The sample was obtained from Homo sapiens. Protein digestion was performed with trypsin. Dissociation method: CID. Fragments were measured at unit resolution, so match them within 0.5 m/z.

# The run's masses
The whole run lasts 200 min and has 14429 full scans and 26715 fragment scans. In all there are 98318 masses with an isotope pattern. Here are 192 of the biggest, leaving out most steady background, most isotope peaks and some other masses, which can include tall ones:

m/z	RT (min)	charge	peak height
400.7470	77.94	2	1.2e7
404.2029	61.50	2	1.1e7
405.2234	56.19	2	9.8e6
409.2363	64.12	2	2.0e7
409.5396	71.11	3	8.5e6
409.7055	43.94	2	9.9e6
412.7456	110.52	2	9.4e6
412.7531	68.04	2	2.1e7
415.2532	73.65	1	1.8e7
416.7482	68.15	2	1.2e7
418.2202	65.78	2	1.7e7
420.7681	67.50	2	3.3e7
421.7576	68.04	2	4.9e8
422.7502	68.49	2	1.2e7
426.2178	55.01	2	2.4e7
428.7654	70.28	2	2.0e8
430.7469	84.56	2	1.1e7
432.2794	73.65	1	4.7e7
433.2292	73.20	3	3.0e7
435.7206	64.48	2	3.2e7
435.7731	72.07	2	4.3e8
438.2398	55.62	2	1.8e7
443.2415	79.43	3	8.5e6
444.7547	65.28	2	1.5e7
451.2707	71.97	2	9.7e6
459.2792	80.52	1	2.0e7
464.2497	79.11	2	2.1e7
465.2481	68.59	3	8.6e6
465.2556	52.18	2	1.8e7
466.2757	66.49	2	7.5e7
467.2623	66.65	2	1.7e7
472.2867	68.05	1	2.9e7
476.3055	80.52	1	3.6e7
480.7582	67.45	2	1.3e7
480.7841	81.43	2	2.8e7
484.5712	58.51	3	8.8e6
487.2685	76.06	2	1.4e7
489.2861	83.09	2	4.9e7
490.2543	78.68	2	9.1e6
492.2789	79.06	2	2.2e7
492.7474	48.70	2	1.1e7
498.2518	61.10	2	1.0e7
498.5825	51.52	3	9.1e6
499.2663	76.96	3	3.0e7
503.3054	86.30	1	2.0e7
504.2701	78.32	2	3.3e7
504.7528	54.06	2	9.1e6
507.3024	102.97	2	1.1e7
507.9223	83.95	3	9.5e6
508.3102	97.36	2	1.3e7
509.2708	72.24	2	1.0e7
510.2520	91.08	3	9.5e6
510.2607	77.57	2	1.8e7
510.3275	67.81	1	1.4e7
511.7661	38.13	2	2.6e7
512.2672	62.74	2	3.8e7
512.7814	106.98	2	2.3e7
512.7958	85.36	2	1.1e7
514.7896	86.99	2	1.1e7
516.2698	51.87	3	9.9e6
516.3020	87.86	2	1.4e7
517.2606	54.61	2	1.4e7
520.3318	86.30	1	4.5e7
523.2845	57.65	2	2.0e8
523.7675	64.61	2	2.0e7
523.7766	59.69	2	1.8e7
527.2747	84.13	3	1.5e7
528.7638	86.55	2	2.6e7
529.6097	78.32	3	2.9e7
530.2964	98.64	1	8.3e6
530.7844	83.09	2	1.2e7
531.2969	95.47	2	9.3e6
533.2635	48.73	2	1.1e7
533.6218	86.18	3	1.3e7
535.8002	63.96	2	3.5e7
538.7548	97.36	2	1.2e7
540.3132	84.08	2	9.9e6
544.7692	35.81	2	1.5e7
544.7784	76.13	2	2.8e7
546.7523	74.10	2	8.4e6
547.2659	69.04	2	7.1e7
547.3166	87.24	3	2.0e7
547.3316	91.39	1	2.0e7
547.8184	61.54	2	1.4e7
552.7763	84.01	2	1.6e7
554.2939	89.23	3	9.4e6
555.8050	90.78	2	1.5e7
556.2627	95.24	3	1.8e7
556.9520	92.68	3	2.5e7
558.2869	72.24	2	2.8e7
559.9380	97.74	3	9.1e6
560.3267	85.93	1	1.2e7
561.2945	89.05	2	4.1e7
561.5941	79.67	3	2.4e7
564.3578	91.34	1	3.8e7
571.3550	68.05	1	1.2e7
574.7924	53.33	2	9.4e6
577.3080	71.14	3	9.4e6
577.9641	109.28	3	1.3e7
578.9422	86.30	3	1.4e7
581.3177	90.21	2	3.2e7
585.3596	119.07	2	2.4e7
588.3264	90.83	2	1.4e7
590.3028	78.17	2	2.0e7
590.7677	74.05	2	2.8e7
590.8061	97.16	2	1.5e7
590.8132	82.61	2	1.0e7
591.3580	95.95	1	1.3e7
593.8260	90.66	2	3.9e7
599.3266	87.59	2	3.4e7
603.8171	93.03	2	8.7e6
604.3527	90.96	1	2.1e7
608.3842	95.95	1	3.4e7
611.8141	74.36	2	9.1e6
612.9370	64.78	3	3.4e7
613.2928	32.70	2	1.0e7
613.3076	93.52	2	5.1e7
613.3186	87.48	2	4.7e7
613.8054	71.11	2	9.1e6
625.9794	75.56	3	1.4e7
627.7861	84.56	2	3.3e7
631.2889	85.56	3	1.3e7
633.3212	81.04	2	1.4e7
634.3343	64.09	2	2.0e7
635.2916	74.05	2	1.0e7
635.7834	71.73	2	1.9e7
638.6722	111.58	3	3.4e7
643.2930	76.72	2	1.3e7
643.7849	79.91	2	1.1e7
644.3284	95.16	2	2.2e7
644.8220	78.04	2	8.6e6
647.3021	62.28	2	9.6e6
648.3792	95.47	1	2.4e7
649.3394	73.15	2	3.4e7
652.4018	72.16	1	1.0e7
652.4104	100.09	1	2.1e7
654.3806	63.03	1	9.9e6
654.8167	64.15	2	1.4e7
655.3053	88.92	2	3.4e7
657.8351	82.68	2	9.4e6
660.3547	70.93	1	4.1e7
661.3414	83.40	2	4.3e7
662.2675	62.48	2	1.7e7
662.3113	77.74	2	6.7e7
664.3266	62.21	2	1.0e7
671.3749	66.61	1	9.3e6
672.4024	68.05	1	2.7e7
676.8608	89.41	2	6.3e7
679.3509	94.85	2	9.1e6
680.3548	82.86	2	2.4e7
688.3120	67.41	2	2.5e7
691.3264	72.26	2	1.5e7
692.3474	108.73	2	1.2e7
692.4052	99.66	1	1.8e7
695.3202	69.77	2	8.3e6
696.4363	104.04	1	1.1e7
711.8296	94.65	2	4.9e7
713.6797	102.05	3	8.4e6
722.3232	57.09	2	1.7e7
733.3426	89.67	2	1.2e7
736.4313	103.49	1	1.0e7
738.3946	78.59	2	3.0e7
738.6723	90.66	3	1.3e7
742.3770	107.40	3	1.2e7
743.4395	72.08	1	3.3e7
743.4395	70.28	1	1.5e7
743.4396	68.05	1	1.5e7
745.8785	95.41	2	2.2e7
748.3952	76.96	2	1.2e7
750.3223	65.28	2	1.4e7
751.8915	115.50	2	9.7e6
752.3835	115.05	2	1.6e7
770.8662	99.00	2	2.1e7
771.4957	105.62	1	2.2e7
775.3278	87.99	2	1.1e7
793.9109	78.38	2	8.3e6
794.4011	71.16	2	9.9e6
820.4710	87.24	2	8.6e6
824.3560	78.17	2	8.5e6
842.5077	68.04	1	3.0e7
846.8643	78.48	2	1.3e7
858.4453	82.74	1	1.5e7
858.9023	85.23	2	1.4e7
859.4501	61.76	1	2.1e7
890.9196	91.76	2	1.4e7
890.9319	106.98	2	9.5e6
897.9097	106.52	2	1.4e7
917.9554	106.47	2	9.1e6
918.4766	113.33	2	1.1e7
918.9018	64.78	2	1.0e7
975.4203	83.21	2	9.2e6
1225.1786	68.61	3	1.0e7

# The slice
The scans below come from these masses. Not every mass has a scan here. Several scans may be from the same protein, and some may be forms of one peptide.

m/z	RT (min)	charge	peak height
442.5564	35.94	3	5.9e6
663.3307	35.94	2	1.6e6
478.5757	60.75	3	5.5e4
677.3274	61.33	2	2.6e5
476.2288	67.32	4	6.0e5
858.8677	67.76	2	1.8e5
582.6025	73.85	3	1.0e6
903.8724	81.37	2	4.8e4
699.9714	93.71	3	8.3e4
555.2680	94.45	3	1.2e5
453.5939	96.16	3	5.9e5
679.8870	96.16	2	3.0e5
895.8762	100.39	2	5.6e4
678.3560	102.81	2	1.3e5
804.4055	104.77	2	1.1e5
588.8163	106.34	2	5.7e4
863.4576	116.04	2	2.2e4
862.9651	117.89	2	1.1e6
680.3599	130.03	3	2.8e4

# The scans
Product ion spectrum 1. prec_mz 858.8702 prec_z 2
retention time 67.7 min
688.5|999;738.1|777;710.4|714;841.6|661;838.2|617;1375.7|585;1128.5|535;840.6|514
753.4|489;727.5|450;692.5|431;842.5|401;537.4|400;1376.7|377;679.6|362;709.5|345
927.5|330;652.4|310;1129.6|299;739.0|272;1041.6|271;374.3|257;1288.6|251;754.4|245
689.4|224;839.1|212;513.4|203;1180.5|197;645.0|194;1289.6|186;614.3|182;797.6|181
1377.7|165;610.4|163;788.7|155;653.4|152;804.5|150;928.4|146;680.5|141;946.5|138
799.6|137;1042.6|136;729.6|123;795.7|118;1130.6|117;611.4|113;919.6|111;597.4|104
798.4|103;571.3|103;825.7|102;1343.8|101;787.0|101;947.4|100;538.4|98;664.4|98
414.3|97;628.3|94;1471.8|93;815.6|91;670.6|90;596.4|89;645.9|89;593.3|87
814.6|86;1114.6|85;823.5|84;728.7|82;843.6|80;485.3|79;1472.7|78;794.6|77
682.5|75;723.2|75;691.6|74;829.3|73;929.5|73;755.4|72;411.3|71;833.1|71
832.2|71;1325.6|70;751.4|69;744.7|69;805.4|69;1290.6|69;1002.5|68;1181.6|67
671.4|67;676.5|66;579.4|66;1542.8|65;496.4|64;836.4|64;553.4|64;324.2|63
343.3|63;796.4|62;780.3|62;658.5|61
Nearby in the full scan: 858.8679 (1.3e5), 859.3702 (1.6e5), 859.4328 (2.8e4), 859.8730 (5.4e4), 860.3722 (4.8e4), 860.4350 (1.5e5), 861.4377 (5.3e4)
Match: ELVSC(pam)SNC(cam)TDYQAR, probability 75%
Matched peaks: y11++ 688.5; y12++ 738.1; y11 1375.7; y6 753.4; y4 537.4; y11 M+1 1376.7; y5 652.4; y3 374.3; y10 1288.6; y6 M+1 754.4; b10 1180.5; y10++ 645.0; y10 M+1 1289.6; y5 M+1 653.4; b7 804.5; b8-H2O 946.5; y4 M+1 538.4; b12 1471.8; y9 1114.6; b12 M+1 1472.7; y13++ 794.6; b4-H2O 411.3; b11-H2O 1325.6; b7 M+1 805.4; b10 M+1 1181.6; b13 1542.8; b3-H2O 324.2

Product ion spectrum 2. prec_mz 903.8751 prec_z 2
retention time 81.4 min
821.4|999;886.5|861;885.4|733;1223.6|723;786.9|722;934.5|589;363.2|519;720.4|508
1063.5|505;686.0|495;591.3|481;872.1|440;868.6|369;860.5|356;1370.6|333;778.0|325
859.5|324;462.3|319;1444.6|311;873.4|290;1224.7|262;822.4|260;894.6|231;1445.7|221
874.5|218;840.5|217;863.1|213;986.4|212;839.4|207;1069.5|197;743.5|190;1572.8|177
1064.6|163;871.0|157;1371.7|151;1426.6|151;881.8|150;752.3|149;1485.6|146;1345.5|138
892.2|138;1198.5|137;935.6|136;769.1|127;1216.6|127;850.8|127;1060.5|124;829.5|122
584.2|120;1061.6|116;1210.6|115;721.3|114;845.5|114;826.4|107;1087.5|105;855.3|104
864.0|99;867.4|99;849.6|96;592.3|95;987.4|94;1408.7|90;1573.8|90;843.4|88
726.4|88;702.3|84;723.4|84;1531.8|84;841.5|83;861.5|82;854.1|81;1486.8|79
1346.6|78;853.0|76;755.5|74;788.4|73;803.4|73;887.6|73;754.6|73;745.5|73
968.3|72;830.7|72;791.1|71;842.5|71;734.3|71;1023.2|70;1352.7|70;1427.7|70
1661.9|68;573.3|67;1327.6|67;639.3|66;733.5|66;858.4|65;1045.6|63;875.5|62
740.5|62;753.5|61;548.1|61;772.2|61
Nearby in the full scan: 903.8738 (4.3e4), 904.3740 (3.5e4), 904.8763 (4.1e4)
Match: AYSDM(ox)C(cam)ELTEEVSEK, probability 99%
Matched peaks: y7 821.4; y10 1223.6; y13++ 786.9; y8 934.5; y3 363.2; y6 720.4; y9 1063.5; y11++ 686.0; y5 591.3; y14++ 868.6; y11 1370.6; y4 462.3; b12 1444.6; b7 873.4; y10 M+1 1224.7; y7 M+1 822.4; b12 M+1 1445.7; b8 986.4; b9-H2O 1069.5; y12++ 743.5; y13 1572.8; y9 M+1 1064.6; y11 M+1 1371.7; b12-H2O 1426.6; y12 1485.6; b11 1345.5; b10-H2O 1198.5; y8 M+1 935.6; b10 1216.6; b5 584.2; y6 M+1 721.3; b9 1087.5; b7-H2O 855.3; y5 M+1 592.3; b8 M+1 987.4; y13 M+1 1573.8; b6-H2O 726.4; b13 1531.8; y12 M+1 1486.8; b11 M+1 1346.6; y7-H2O 803.4; b8-H2O 968.3; y12-H2O++ 734.3; y11-H2O 1352.7; b12-H2O M+1 1427.7; y5-H2O 573.3; b11-H2O 1327.6; y9-H2O 1045.6

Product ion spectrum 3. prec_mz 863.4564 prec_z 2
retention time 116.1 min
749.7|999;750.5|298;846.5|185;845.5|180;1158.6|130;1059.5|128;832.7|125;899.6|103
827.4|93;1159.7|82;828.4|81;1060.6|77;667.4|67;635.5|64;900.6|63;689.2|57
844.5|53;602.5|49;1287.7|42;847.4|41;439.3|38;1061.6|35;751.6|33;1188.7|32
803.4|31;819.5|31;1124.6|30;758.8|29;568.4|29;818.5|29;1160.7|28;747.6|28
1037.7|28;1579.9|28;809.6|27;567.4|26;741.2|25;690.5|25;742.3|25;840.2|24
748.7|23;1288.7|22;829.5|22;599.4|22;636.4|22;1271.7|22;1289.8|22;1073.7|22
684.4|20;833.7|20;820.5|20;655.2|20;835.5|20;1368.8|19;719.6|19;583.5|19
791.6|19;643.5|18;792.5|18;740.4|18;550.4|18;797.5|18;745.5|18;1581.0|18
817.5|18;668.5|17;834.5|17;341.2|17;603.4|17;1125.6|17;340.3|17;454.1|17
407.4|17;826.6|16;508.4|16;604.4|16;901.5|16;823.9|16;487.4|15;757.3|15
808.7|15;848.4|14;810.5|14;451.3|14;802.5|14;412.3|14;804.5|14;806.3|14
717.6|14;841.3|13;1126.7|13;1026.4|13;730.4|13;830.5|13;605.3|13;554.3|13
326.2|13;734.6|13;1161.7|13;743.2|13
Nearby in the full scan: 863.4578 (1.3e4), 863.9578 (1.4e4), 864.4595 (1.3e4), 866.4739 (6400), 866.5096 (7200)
Match: DIPIEVC(cam)PISN(deam)QVLK, probability 90% or DIPIEVC(cam)PISNQ(deam)VLK, probability 10%
These differ only in where the modification sits.
Matched peaks under the best match: y13++ 749.7; y10 1158.6; y9 1059.5; y8 899.6; b7 827.4; y10 M+1 1159.7; y9 M+1 1060.6; b6 667.4; y8 M+1 900.6; y5 602.5; y11 1287.7; b4 439.3; b10 1124.6; b5 568.4; b9 1037.7; b14 1579.9; y11 M+1 1288.7; b14 M+1 1581.0; b6 M+1 668.5; y5 M+1 603.4; b10 M+1 1125.6

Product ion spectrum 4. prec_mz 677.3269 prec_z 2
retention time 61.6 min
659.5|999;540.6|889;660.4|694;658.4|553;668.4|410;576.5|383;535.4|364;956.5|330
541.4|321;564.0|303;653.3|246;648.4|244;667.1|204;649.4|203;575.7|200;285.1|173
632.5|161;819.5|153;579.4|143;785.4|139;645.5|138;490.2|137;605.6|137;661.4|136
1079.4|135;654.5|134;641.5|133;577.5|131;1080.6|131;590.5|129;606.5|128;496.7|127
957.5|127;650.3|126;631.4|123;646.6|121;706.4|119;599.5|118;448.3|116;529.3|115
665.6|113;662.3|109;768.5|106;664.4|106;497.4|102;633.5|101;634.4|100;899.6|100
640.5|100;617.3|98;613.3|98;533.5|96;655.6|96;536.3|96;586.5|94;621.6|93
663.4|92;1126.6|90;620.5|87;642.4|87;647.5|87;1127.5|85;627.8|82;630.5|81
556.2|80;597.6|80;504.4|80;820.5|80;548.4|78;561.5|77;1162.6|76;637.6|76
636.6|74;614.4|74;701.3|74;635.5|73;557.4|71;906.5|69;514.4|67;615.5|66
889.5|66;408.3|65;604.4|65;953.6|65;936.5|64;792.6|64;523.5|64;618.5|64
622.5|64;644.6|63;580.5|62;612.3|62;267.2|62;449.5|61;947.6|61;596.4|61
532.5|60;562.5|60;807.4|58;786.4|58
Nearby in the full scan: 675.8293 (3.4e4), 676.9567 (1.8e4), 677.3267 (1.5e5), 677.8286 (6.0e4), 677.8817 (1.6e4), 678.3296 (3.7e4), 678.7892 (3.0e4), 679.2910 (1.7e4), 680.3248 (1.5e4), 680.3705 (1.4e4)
Match: (fo)-QAGLGNHLSGSER, probability 85%
Matched peaks: precursor-H2O++ 668.4; y5 535.4; y9 956.5; y11++ 564.0; y6 648.4; b3 285.1; b8 819.5; y7 785.4; y9 M+1 957.5; b7 706.4; y12++ 599.5; y4 448.3; y8 899.6; y5 M+1 536.3; y11 1126.6; b8 M+1 820.5; b12-NH3 1162.6; b9 906.5; b9-NH3 889.5; b3-H2O 267.2; y7 M+1 786.4

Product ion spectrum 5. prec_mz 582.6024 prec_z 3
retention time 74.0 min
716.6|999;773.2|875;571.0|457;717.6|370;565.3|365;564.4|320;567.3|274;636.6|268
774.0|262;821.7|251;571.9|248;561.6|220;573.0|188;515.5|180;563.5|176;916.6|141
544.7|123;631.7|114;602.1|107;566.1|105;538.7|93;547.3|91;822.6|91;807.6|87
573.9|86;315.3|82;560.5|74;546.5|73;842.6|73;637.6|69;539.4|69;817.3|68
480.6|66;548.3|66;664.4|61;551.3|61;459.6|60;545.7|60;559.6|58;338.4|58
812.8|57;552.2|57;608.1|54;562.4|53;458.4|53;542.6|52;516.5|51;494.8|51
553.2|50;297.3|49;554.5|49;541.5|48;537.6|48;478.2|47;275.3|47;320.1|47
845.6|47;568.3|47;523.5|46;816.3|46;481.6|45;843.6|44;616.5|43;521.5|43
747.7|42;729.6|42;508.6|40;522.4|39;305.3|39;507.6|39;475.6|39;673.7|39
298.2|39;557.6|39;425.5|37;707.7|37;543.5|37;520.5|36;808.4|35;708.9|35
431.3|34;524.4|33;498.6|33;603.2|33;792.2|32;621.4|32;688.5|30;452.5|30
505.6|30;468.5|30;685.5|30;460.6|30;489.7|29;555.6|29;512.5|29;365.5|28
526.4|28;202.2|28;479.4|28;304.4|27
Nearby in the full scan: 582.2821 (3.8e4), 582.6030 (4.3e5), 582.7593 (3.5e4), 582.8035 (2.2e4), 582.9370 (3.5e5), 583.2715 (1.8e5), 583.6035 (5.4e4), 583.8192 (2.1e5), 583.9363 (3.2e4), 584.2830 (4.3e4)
Match: unidentified

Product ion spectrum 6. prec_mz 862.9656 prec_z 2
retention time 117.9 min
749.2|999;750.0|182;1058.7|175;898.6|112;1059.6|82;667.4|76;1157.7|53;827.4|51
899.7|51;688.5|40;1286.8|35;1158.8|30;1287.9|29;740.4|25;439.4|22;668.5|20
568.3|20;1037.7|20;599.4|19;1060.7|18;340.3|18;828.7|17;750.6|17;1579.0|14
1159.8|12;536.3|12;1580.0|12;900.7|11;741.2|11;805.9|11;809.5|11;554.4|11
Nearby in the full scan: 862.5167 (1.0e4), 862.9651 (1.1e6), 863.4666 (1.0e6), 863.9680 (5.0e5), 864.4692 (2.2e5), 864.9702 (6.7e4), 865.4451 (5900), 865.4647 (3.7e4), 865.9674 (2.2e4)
Relative to scan 3, this peptide measures about 0.98 Da lighter. Recurring here: that scan's b4, b5, b6, b7, b9 and y13++.
Match: DIPIEVC(cam)PISNQVLK, probability 99%
Matched peaks: y13++ 749.2; y9 1058.7; y8 898.6; y9 M+1 1059.6; b6 667.4; y10 1157.7; b7 827.4; y8 M+1 899.7; y6 688.5; y11 1286.8; y10 M+1 1158.8; y11 M+1 1287.9; b4 439.4; b6 M+1 668.5; b5 568.3; b9 1037.7; b7-H2O 809.5

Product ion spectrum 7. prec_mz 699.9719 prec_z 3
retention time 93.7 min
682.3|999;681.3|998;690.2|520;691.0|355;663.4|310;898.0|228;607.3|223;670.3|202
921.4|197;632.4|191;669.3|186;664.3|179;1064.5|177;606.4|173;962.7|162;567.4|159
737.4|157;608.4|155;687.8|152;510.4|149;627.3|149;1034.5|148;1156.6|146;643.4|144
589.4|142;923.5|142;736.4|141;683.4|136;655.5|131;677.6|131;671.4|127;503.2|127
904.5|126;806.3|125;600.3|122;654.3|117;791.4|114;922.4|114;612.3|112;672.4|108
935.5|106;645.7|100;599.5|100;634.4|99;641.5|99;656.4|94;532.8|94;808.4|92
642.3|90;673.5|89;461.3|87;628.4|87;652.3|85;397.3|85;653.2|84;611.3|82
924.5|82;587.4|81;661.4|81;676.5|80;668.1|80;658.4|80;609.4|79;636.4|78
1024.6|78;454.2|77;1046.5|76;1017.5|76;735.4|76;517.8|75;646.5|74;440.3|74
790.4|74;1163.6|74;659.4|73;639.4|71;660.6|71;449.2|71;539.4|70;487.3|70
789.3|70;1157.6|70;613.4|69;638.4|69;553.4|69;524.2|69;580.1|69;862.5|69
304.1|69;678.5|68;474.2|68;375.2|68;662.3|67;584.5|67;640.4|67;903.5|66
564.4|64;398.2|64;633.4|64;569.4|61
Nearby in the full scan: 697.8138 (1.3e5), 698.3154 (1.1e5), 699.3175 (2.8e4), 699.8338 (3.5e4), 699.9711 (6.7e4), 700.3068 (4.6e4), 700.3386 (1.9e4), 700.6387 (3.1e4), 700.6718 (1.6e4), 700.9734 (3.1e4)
Match: not identified

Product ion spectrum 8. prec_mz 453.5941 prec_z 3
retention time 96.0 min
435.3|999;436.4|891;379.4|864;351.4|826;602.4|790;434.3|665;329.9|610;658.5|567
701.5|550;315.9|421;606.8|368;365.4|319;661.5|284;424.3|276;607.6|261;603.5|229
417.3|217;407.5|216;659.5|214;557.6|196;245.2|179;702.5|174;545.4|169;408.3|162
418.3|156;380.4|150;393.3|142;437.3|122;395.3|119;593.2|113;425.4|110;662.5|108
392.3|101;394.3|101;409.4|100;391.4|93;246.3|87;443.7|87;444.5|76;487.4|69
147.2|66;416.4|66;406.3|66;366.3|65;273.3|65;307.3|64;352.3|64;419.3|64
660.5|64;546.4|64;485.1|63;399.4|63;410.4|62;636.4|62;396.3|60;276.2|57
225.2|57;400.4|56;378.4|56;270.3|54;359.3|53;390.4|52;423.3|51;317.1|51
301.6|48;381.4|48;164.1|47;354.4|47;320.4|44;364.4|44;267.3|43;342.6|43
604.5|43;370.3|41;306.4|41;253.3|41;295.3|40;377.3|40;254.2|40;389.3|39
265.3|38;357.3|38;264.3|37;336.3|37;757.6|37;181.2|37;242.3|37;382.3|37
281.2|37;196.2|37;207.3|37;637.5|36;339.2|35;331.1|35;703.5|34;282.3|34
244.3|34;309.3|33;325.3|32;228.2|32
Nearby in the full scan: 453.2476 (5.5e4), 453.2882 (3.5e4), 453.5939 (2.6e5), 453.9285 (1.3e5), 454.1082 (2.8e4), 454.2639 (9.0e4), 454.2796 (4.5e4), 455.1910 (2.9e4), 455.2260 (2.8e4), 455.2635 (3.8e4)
Match: FKDPGLVDQLVK, probability 99%
Matched peaks: b7++ 379.4; y6++ 351.4; y5 602.4; b6++ 329.9; b6 658.5; y6 701.5; b11++ or y11++ 606.8; y5 M+1 603.5; b6 M+1 659.5; b10++ 557.6; y6 M+1 702.5; b5 545.4; b3 391.4; y4 487.4; y1 147.2; b5 M+1 546.4; b2 276.2; y3 359.3; b7 757.6

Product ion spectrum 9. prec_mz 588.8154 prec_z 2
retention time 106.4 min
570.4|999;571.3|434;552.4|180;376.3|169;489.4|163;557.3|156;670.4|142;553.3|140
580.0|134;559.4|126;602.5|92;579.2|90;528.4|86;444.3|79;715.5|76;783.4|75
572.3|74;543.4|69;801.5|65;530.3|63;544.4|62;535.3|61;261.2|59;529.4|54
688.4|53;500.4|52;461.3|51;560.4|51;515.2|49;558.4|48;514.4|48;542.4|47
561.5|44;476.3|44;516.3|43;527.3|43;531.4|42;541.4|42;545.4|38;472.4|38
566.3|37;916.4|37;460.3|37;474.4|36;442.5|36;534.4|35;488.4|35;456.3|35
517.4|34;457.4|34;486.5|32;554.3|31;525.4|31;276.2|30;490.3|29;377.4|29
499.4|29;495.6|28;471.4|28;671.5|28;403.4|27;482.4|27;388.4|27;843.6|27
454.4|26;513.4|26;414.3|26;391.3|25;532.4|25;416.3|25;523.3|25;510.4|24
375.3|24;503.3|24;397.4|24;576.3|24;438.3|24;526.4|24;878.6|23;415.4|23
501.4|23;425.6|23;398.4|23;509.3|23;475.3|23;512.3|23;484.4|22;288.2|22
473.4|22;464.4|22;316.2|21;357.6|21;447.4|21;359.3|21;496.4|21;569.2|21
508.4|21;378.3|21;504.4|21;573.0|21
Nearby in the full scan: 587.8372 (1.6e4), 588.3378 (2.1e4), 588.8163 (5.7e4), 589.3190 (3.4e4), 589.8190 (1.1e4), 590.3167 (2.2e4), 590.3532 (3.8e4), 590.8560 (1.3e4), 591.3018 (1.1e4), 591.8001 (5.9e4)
Match: EGFQLLLN(deam)NK, probability 90% or EGFQLLLNN(deam)K, probability 5%
These differ only in where the modification sits.
Matched peaks under the best match: y3 376.3; y4 489.4; b5-H2O 557.3; b6-H2O 670.4; precursor-H2O++ 580.0; y5 602.5; b4-H2O 444.3; y6 715.5; b7 801.5; y2 261.2; b6 688.4; b5-H2O M+1 558.4; y4 M+1 490.3; y3 M+1 377.4; b6-H2O M+1 671.5; y7 843.6; b3-H2O 316.2

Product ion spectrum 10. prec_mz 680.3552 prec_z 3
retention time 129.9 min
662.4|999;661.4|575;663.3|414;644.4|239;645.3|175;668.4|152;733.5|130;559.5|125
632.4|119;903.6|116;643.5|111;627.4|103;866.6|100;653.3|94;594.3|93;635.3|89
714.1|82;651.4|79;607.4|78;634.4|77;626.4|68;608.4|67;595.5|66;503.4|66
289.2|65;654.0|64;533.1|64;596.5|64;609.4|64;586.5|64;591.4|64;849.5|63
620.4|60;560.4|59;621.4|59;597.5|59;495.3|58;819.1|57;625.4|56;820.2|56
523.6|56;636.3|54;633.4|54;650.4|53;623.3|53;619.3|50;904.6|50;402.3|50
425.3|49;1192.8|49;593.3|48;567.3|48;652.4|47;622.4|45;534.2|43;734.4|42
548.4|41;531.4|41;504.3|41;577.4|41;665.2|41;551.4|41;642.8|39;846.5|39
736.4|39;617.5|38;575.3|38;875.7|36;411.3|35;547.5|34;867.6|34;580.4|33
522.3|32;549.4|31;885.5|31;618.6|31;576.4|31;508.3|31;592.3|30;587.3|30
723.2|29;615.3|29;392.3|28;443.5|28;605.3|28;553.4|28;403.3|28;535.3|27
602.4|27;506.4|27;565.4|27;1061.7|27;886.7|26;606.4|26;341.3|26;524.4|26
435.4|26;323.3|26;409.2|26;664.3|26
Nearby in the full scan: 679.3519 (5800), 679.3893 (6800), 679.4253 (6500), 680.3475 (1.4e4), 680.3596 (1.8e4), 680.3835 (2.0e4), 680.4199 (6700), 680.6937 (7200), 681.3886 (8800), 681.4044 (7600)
Match: FSM(ox)LVAAIQ(deam)SAGLTETLNR, probability 65% or FSM(ox)LVAAIQSAGLTETLNR picked at isotope +1, probability 30%
A deamidated peptide is hard to tell from a heavier isotope of the unmodified one.
Matched peaks under the best match: y6 733.5; y5 632.4; y8 903.6; y12-H2O++ 643.5; b5 594.3; y4 503.4; y2 289.2; b8 849.5; b4 495.3; y5 M+1 633.4; y8 M+1 904.6; y3 402.3; y6 M+1 734.4; y10++ 531.4; y7 846.5; b7 736.4; y8-H2O 885.5

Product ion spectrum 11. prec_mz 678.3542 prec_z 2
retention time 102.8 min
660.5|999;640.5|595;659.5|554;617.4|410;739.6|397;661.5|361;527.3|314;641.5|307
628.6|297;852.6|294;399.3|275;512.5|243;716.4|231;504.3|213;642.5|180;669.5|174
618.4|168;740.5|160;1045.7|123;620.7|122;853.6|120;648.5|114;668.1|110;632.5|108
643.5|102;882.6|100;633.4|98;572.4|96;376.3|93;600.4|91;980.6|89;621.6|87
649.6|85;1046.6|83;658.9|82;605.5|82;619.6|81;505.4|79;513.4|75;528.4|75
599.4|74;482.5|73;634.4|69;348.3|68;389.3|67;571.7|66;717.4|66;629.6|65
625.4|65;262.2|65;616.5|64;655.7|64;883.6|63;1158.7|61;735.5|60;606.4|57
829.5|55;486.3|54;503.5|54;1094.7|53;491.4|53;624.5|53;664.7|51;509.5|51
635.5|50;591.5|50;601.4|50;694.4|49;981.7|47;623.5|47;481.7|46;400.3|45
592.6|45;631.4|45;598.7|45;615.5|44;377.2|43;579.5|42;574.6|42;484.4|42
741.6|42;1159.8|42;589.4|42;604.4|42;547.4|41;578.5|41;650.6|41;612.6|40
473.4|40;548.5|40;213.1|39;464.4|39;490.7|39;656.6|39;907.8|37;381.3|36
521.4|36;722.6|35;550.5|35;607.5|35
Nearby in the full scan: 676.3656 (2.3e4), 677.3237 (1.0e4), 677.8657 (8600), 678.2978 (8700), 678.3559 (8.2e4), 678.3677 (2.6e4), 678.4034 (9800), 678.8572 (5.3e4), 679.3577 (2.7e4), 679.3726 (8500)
Match: (fo)-SPYQLVLQHSR, probability 65% or S(fo)PYQLVLQHSR, probability 25%
These differ only in where the modification sits.
Matched peaks under the best match: y5 640.5; b5 617.4; y6 739.6; y4 527.3; y5 M+1 641.5; y7 852.6; y3 399.3; b6 716.4; b4 504.3; precursor-H2O++ 669.5; b5 M+1 618.4; y6 M+1 740.5; y7 M+1 853.6; y9++ 572.4; b3 376.3; b5-NH3 600.4; y8 980.6; b4 M+1 505.4; y4 M+1 528.4; b5-H2O 599.4; a3 348.3; b6 M+1 717.4; y2 262.2; b7 829.5; b4-H2O 486.3; b9 1094.7; y4-H2O 509.5; y8 M+1 981.7; y5-NH3 623.5; y3 M+1 400.3; a5 589.4; b2 213.1; y3-H2O 381.3; y6-NH3 722.6

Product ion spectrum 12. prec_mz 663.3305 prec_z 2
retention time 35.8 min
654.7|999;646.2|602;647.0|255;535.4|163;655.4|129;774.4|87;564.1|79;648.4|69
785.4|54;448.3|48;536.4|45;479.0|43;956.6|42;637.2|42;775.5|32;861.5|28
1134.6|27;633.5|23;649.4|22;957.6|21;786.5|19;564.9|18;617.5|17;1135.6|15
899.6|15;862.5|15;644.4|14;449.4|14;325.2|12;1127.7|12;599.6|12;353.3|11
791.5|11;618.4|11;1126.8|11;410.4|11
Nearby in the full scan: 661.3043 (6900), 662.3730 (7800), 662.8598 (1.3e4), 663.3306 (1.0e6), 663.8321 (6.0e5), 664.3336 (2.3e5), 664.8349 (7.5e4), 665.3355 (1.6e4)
Against scan 4, the neutral mass is about 27.99 Da lighter. Shared peaks include that scan's y4, y5, y6, y7, y9 and y11++. Moved by the same mass: scan 4's b8 to 791.5.
Match: QAGLGNHLSGSER, probability 99%
Matched peaks: precursor-H2O++ 654.7; y5 535.4; b8-NH3 774.4; y11++ 564.1; y6 648.4; y7 785.4; y4 448.3; y5 M+1 536.4; y9++ 479.0; y9 956.6; b8-NH3 M+1 775.5; b9-NH3 861.5; b12-NH3 1134.6; y6 M+1 649.4; y9 M+1 957.6; y7 M+1 786.5; b12-NH3 M+1 1135.6; b9-NH3 M+1 862.5; y4 M+1 449.4; b4-NH3 353.3; b8 791.5

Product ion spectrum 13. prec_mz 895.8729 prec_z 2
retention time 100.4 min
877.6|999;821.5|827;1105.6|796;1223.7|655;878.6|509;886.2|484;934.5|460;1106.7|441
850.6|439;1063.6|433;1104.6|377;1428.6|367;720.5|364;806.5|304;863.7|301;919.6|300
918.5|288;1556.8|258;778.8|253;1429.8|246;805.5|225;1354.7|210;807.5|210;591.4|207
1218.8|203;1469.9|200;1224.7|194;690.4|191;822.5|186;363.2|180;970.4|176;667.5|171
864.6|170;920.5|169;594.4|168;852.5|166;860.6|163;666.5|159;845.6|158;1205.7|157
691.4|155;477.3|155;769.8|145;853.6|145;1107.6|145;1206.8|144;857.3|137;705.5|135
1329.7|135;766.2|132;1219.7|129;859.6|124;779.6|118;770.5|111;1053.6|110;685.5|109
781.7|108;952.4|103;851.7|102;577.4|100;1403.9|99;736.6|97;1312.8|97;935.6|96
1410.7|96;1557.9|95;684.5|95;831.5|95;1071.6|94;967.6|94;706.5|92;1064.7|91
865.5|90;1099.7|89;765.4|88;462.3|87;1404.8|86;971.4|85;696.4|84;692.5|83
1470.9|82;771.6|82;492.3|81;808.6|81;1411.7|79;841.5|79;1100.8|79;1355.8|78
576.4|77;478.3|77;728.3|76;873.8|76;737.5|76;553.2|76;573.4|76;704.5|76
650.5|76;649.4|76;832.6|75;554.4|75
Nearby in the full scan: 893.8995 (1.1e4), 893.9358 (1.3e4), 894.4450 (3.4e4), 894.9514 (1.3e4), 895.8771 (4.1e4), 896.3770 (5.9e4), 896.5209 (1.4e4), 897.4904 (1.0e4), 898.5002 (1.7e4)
Against scan 2, this peptide measures about 16.00 Da lighter. Recurring here: scan 2's y3, y4, y5, y6, y7, y8, y9 and y10. Shifted by that mass: that scan's b7 to 857.3, b8 to 970.4, b9 to 1071.6, b11 to 1329.7, b12 to 1428.6.
Match: AYSDMC(cam)ELTEEVSEK, probability 99%
Matched peaks: y7 821.5; y10 1223.7; y8 934.5; y9 1063.6; b12 1428.6; y6 720.5; y13 1556.8; b12 M+1 1429.8; y11 1354.7; y5 591.4; y10 M+1 1224.7; y7 M+1 822.5; y3 363.2; b8 970.4; y14++ 860.6; b7 857.3; b11 1329.7; b8-H2O 952.4; y8 M+1 935.6; b12-H2O 1410.7; y13 M+1 1557.9; b9 1071.6; y9 M+1 1064.7; y4 462.3; b8 M+1 971.4; y11 M+1 1355.8; b6 728.3; y5-H2O 573.4

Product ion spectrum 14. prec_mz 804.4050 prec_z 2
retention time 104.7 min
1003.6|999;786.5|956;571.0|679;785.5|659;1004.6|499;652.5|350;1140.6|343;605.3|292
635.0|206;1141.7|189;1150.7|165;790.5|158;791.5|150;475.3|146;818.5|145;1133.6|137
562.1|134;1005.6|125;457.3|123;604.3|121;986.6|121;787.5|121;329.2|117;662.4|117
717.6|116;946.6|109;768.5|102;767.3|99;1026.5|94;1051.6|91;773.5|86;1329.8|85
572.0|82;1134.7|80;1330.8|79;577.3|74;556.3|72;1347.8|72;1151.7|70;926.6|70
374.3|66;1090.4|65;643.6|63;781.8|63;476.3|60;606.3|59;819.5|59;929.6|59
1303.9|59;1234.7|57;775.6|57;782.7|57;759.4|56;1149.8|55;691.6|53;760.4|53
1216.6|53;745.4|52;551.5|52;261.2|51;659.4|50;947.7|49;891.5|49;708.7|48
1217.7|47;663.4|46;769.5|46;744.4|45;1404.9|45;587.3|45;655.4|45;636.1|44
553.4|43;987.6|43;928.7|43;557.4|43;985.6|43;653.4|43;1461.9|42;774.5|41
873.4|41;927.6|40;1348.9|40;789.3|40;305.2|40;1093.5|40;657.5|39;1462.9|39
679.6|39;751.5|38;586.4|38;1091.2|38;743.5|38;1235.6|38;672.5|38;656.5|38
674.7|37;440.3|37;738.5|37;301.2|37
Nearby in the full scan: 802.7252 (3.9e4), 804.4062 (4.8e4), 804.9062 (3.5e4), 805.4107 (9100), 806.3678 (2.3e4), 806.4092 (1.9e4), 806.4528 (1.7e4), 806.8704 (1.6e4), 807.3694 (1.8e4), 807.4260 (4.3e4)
Match: (fo)-YLYHGQTLETLGGK, probability 85%
Matched peaks: y10 1003.6; y11++ 571.0; y12++ 652.5; y11 1140.6; b4 605.3; y11 M+1 1141.7; b6 790.5; y5 475.3; y8 818.5; b9 1133.6; y11-H2O++ 562.1; y5-H2O 457.3; y6 604.3; y10-NH3 or b8-H2O 986.6; b5 662.4; y7 717.6; y9 946.6; b6-NH3 773.5; b11-H2O 1329.8; b9 M+1 1134.7; a4 577.3; b11 1347.8; y4 374.3; y5 M+1 476.3; b4 M+1 606.3; y8 M+1 819.5; y9-NH3 929.6; y12 1303.9; b10 1234.7; b10-H2O 1216.6; y3 261.2; y9 M+1 947.7; b7 891.5; b5 M+1 663.4; b12 1404.9; y9-H2O 928.7; y10-H2O 985.6; b13 1461.9; b6-NH3 M+1 774.5; b7-H2O 873.4; b11 M+1 1348.9; b2 305.2; b13 M+1 1462.9; y6-H2O 586.4; b10 M+1 1235.6; a3 440.3

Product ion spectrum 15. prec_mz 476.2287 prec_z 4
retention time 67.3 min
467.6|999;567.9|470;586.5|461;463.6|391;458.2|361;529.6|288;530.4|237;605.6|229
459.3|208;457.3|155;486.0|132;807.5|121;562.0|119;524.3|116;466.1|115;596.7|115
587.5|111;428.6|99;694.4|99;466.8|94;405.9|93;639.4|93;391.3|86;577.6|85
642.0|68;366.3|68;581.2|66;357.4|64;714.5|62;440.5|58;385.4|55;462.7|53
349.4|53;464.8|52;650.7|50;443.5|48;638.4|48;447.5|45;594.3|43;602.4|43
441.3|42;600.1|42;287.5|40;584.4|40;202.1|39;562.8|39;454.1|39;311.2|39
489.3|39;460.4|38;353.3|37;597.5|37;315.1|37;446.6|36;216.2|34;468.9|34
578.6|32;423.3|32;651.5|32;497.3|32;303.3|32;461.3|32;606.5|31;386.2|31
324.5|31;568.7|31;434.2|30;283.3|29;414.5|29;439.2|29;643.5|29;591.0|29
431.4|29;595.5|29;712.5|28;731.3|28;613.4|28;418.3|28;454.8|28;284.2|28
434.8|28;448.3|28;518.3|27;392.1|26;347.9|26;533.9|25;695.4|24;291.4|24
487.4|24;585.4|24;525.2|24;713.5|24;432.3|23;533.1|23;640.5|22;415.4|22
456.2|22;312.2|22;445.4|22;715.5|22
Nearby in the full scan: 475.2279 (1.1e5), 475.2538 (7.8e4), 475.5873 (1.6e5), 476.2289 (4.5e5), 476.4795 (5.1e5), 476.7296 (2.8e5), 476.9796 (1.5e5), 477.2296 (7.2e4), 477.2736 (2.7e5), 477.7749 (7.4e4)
Match: NSLC(pam)IENSC(cam)IAAHDKR, probability 70%
Matched peaks: y14+++ 567.9; y10++ 586.5; y9++ 529.6; y8++ 486.0; y15+++ 596.7; b8++ 466.8; y7++ 405.9; y10+++ 391.3; b5 602.4; b2 202.1; b4 489.3; b3 315.1; y2 303.3; b6 731.3

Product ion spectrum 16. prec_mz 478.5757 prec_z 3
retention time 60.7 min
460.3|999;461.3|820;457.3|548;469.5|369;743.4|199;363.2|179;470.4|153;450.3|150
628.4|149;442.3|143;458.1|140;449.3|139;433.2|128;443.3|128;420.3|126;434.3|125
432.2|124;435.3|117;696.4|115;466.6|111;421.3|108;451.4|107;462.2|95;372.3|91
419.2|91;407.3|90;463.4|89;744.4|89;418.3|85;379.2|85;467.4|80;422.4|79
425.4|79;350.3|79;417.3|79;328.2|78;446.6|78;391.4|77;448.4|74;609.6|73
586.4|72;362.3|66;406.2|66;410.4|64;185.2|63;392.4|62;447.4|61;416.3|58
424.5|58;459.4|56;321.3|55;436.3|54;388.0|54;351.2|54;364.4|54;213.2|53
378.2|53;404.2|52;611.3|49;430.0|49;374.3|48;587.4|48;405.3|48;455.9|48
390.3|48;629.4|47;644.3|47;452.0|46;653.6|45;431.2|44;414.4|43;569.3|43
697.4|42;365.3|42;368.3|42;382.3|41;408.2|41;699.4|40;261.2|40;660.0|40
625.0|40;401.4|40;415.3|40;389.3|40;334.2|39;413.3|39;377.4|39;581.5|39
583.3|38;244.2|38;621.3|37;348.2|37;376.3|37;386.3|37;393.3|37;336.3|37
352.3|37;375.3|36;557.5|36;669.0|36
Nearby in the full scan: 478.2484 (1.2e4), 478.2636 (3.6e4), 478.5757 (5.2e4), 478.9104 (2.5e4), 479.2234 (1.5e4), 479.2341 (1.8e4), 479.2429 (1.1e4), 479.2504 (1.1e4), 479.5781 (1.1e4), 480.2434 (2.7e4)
Match: not identified

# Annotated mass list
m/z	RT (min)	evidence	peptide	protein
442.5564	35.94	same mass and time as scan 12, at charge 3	QAGLGNHLSGSER	TGFBI
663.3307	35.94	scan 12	QAGLGNHLSGSER	TGFBI
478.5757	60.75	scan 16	unknown	-
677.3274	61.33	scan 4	(fo)-QAGLGNHLSGSER	TGFBI
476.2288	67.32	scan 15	NSLC(pam)IENSC(cam)IAAHDKR (uncertain)	TGFBI, if the peptide is right
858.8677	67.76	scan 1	ELVSC(pam)SNC(cam)TDYQAR (uncertain)	SARS1, if the peptide is right
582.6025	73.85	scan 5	unknown	-
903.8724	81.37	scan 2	AYSDM(ox)C(cam)ELTEEVSEK	RMDN3
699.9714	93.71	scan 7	unknown	-
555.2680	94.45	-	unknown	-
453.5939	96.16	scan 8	FKDPGLVDQLVK	SARS1
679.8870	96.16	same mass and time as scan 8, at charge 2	FKDPGLVDQLVK	SARS1
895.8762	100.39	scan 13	AYSDMC(cam)ELTEEVSEK	RMDN3
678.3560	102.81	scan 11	(fo)-SPYQLVLQHSR (site uncertain)	TGFBI
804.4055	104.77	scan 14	(fo)-YLYHGQTLETLGGK	TGFBI
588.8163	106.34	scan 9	EGFQLLLN(deam)NK (site uncertain)	RMDN3
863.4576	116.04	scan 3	DIPIEVC(cam)PISN(deam)QVLK (site uncertain)	ADA2
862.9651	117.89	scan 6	DIPIEVC(cam)PISNQVLK	ADA2
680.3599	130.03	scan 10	FSM(ox)LVAAIQ(deam)SAGLTETLNR (uncertain)	TGFBI

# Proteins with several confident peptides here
- Scans 2, 9 and 13: 2 peptides of Regulator of microtubule dynamics protein 3 (RMDN3, Q96TC7). These scans cover residues 258-267 and 283-297 of its 470 residues.
- Scans 4, 10, 11, 12 and 14: 4 peptides of Transforming growth factor-beta-induced protein ig-h3 (TGFBI, Q15582). These scans cover residues 28-38, 397-409, 448-461 and 515-533 of its 683 residues. Scan 15 may belong here too.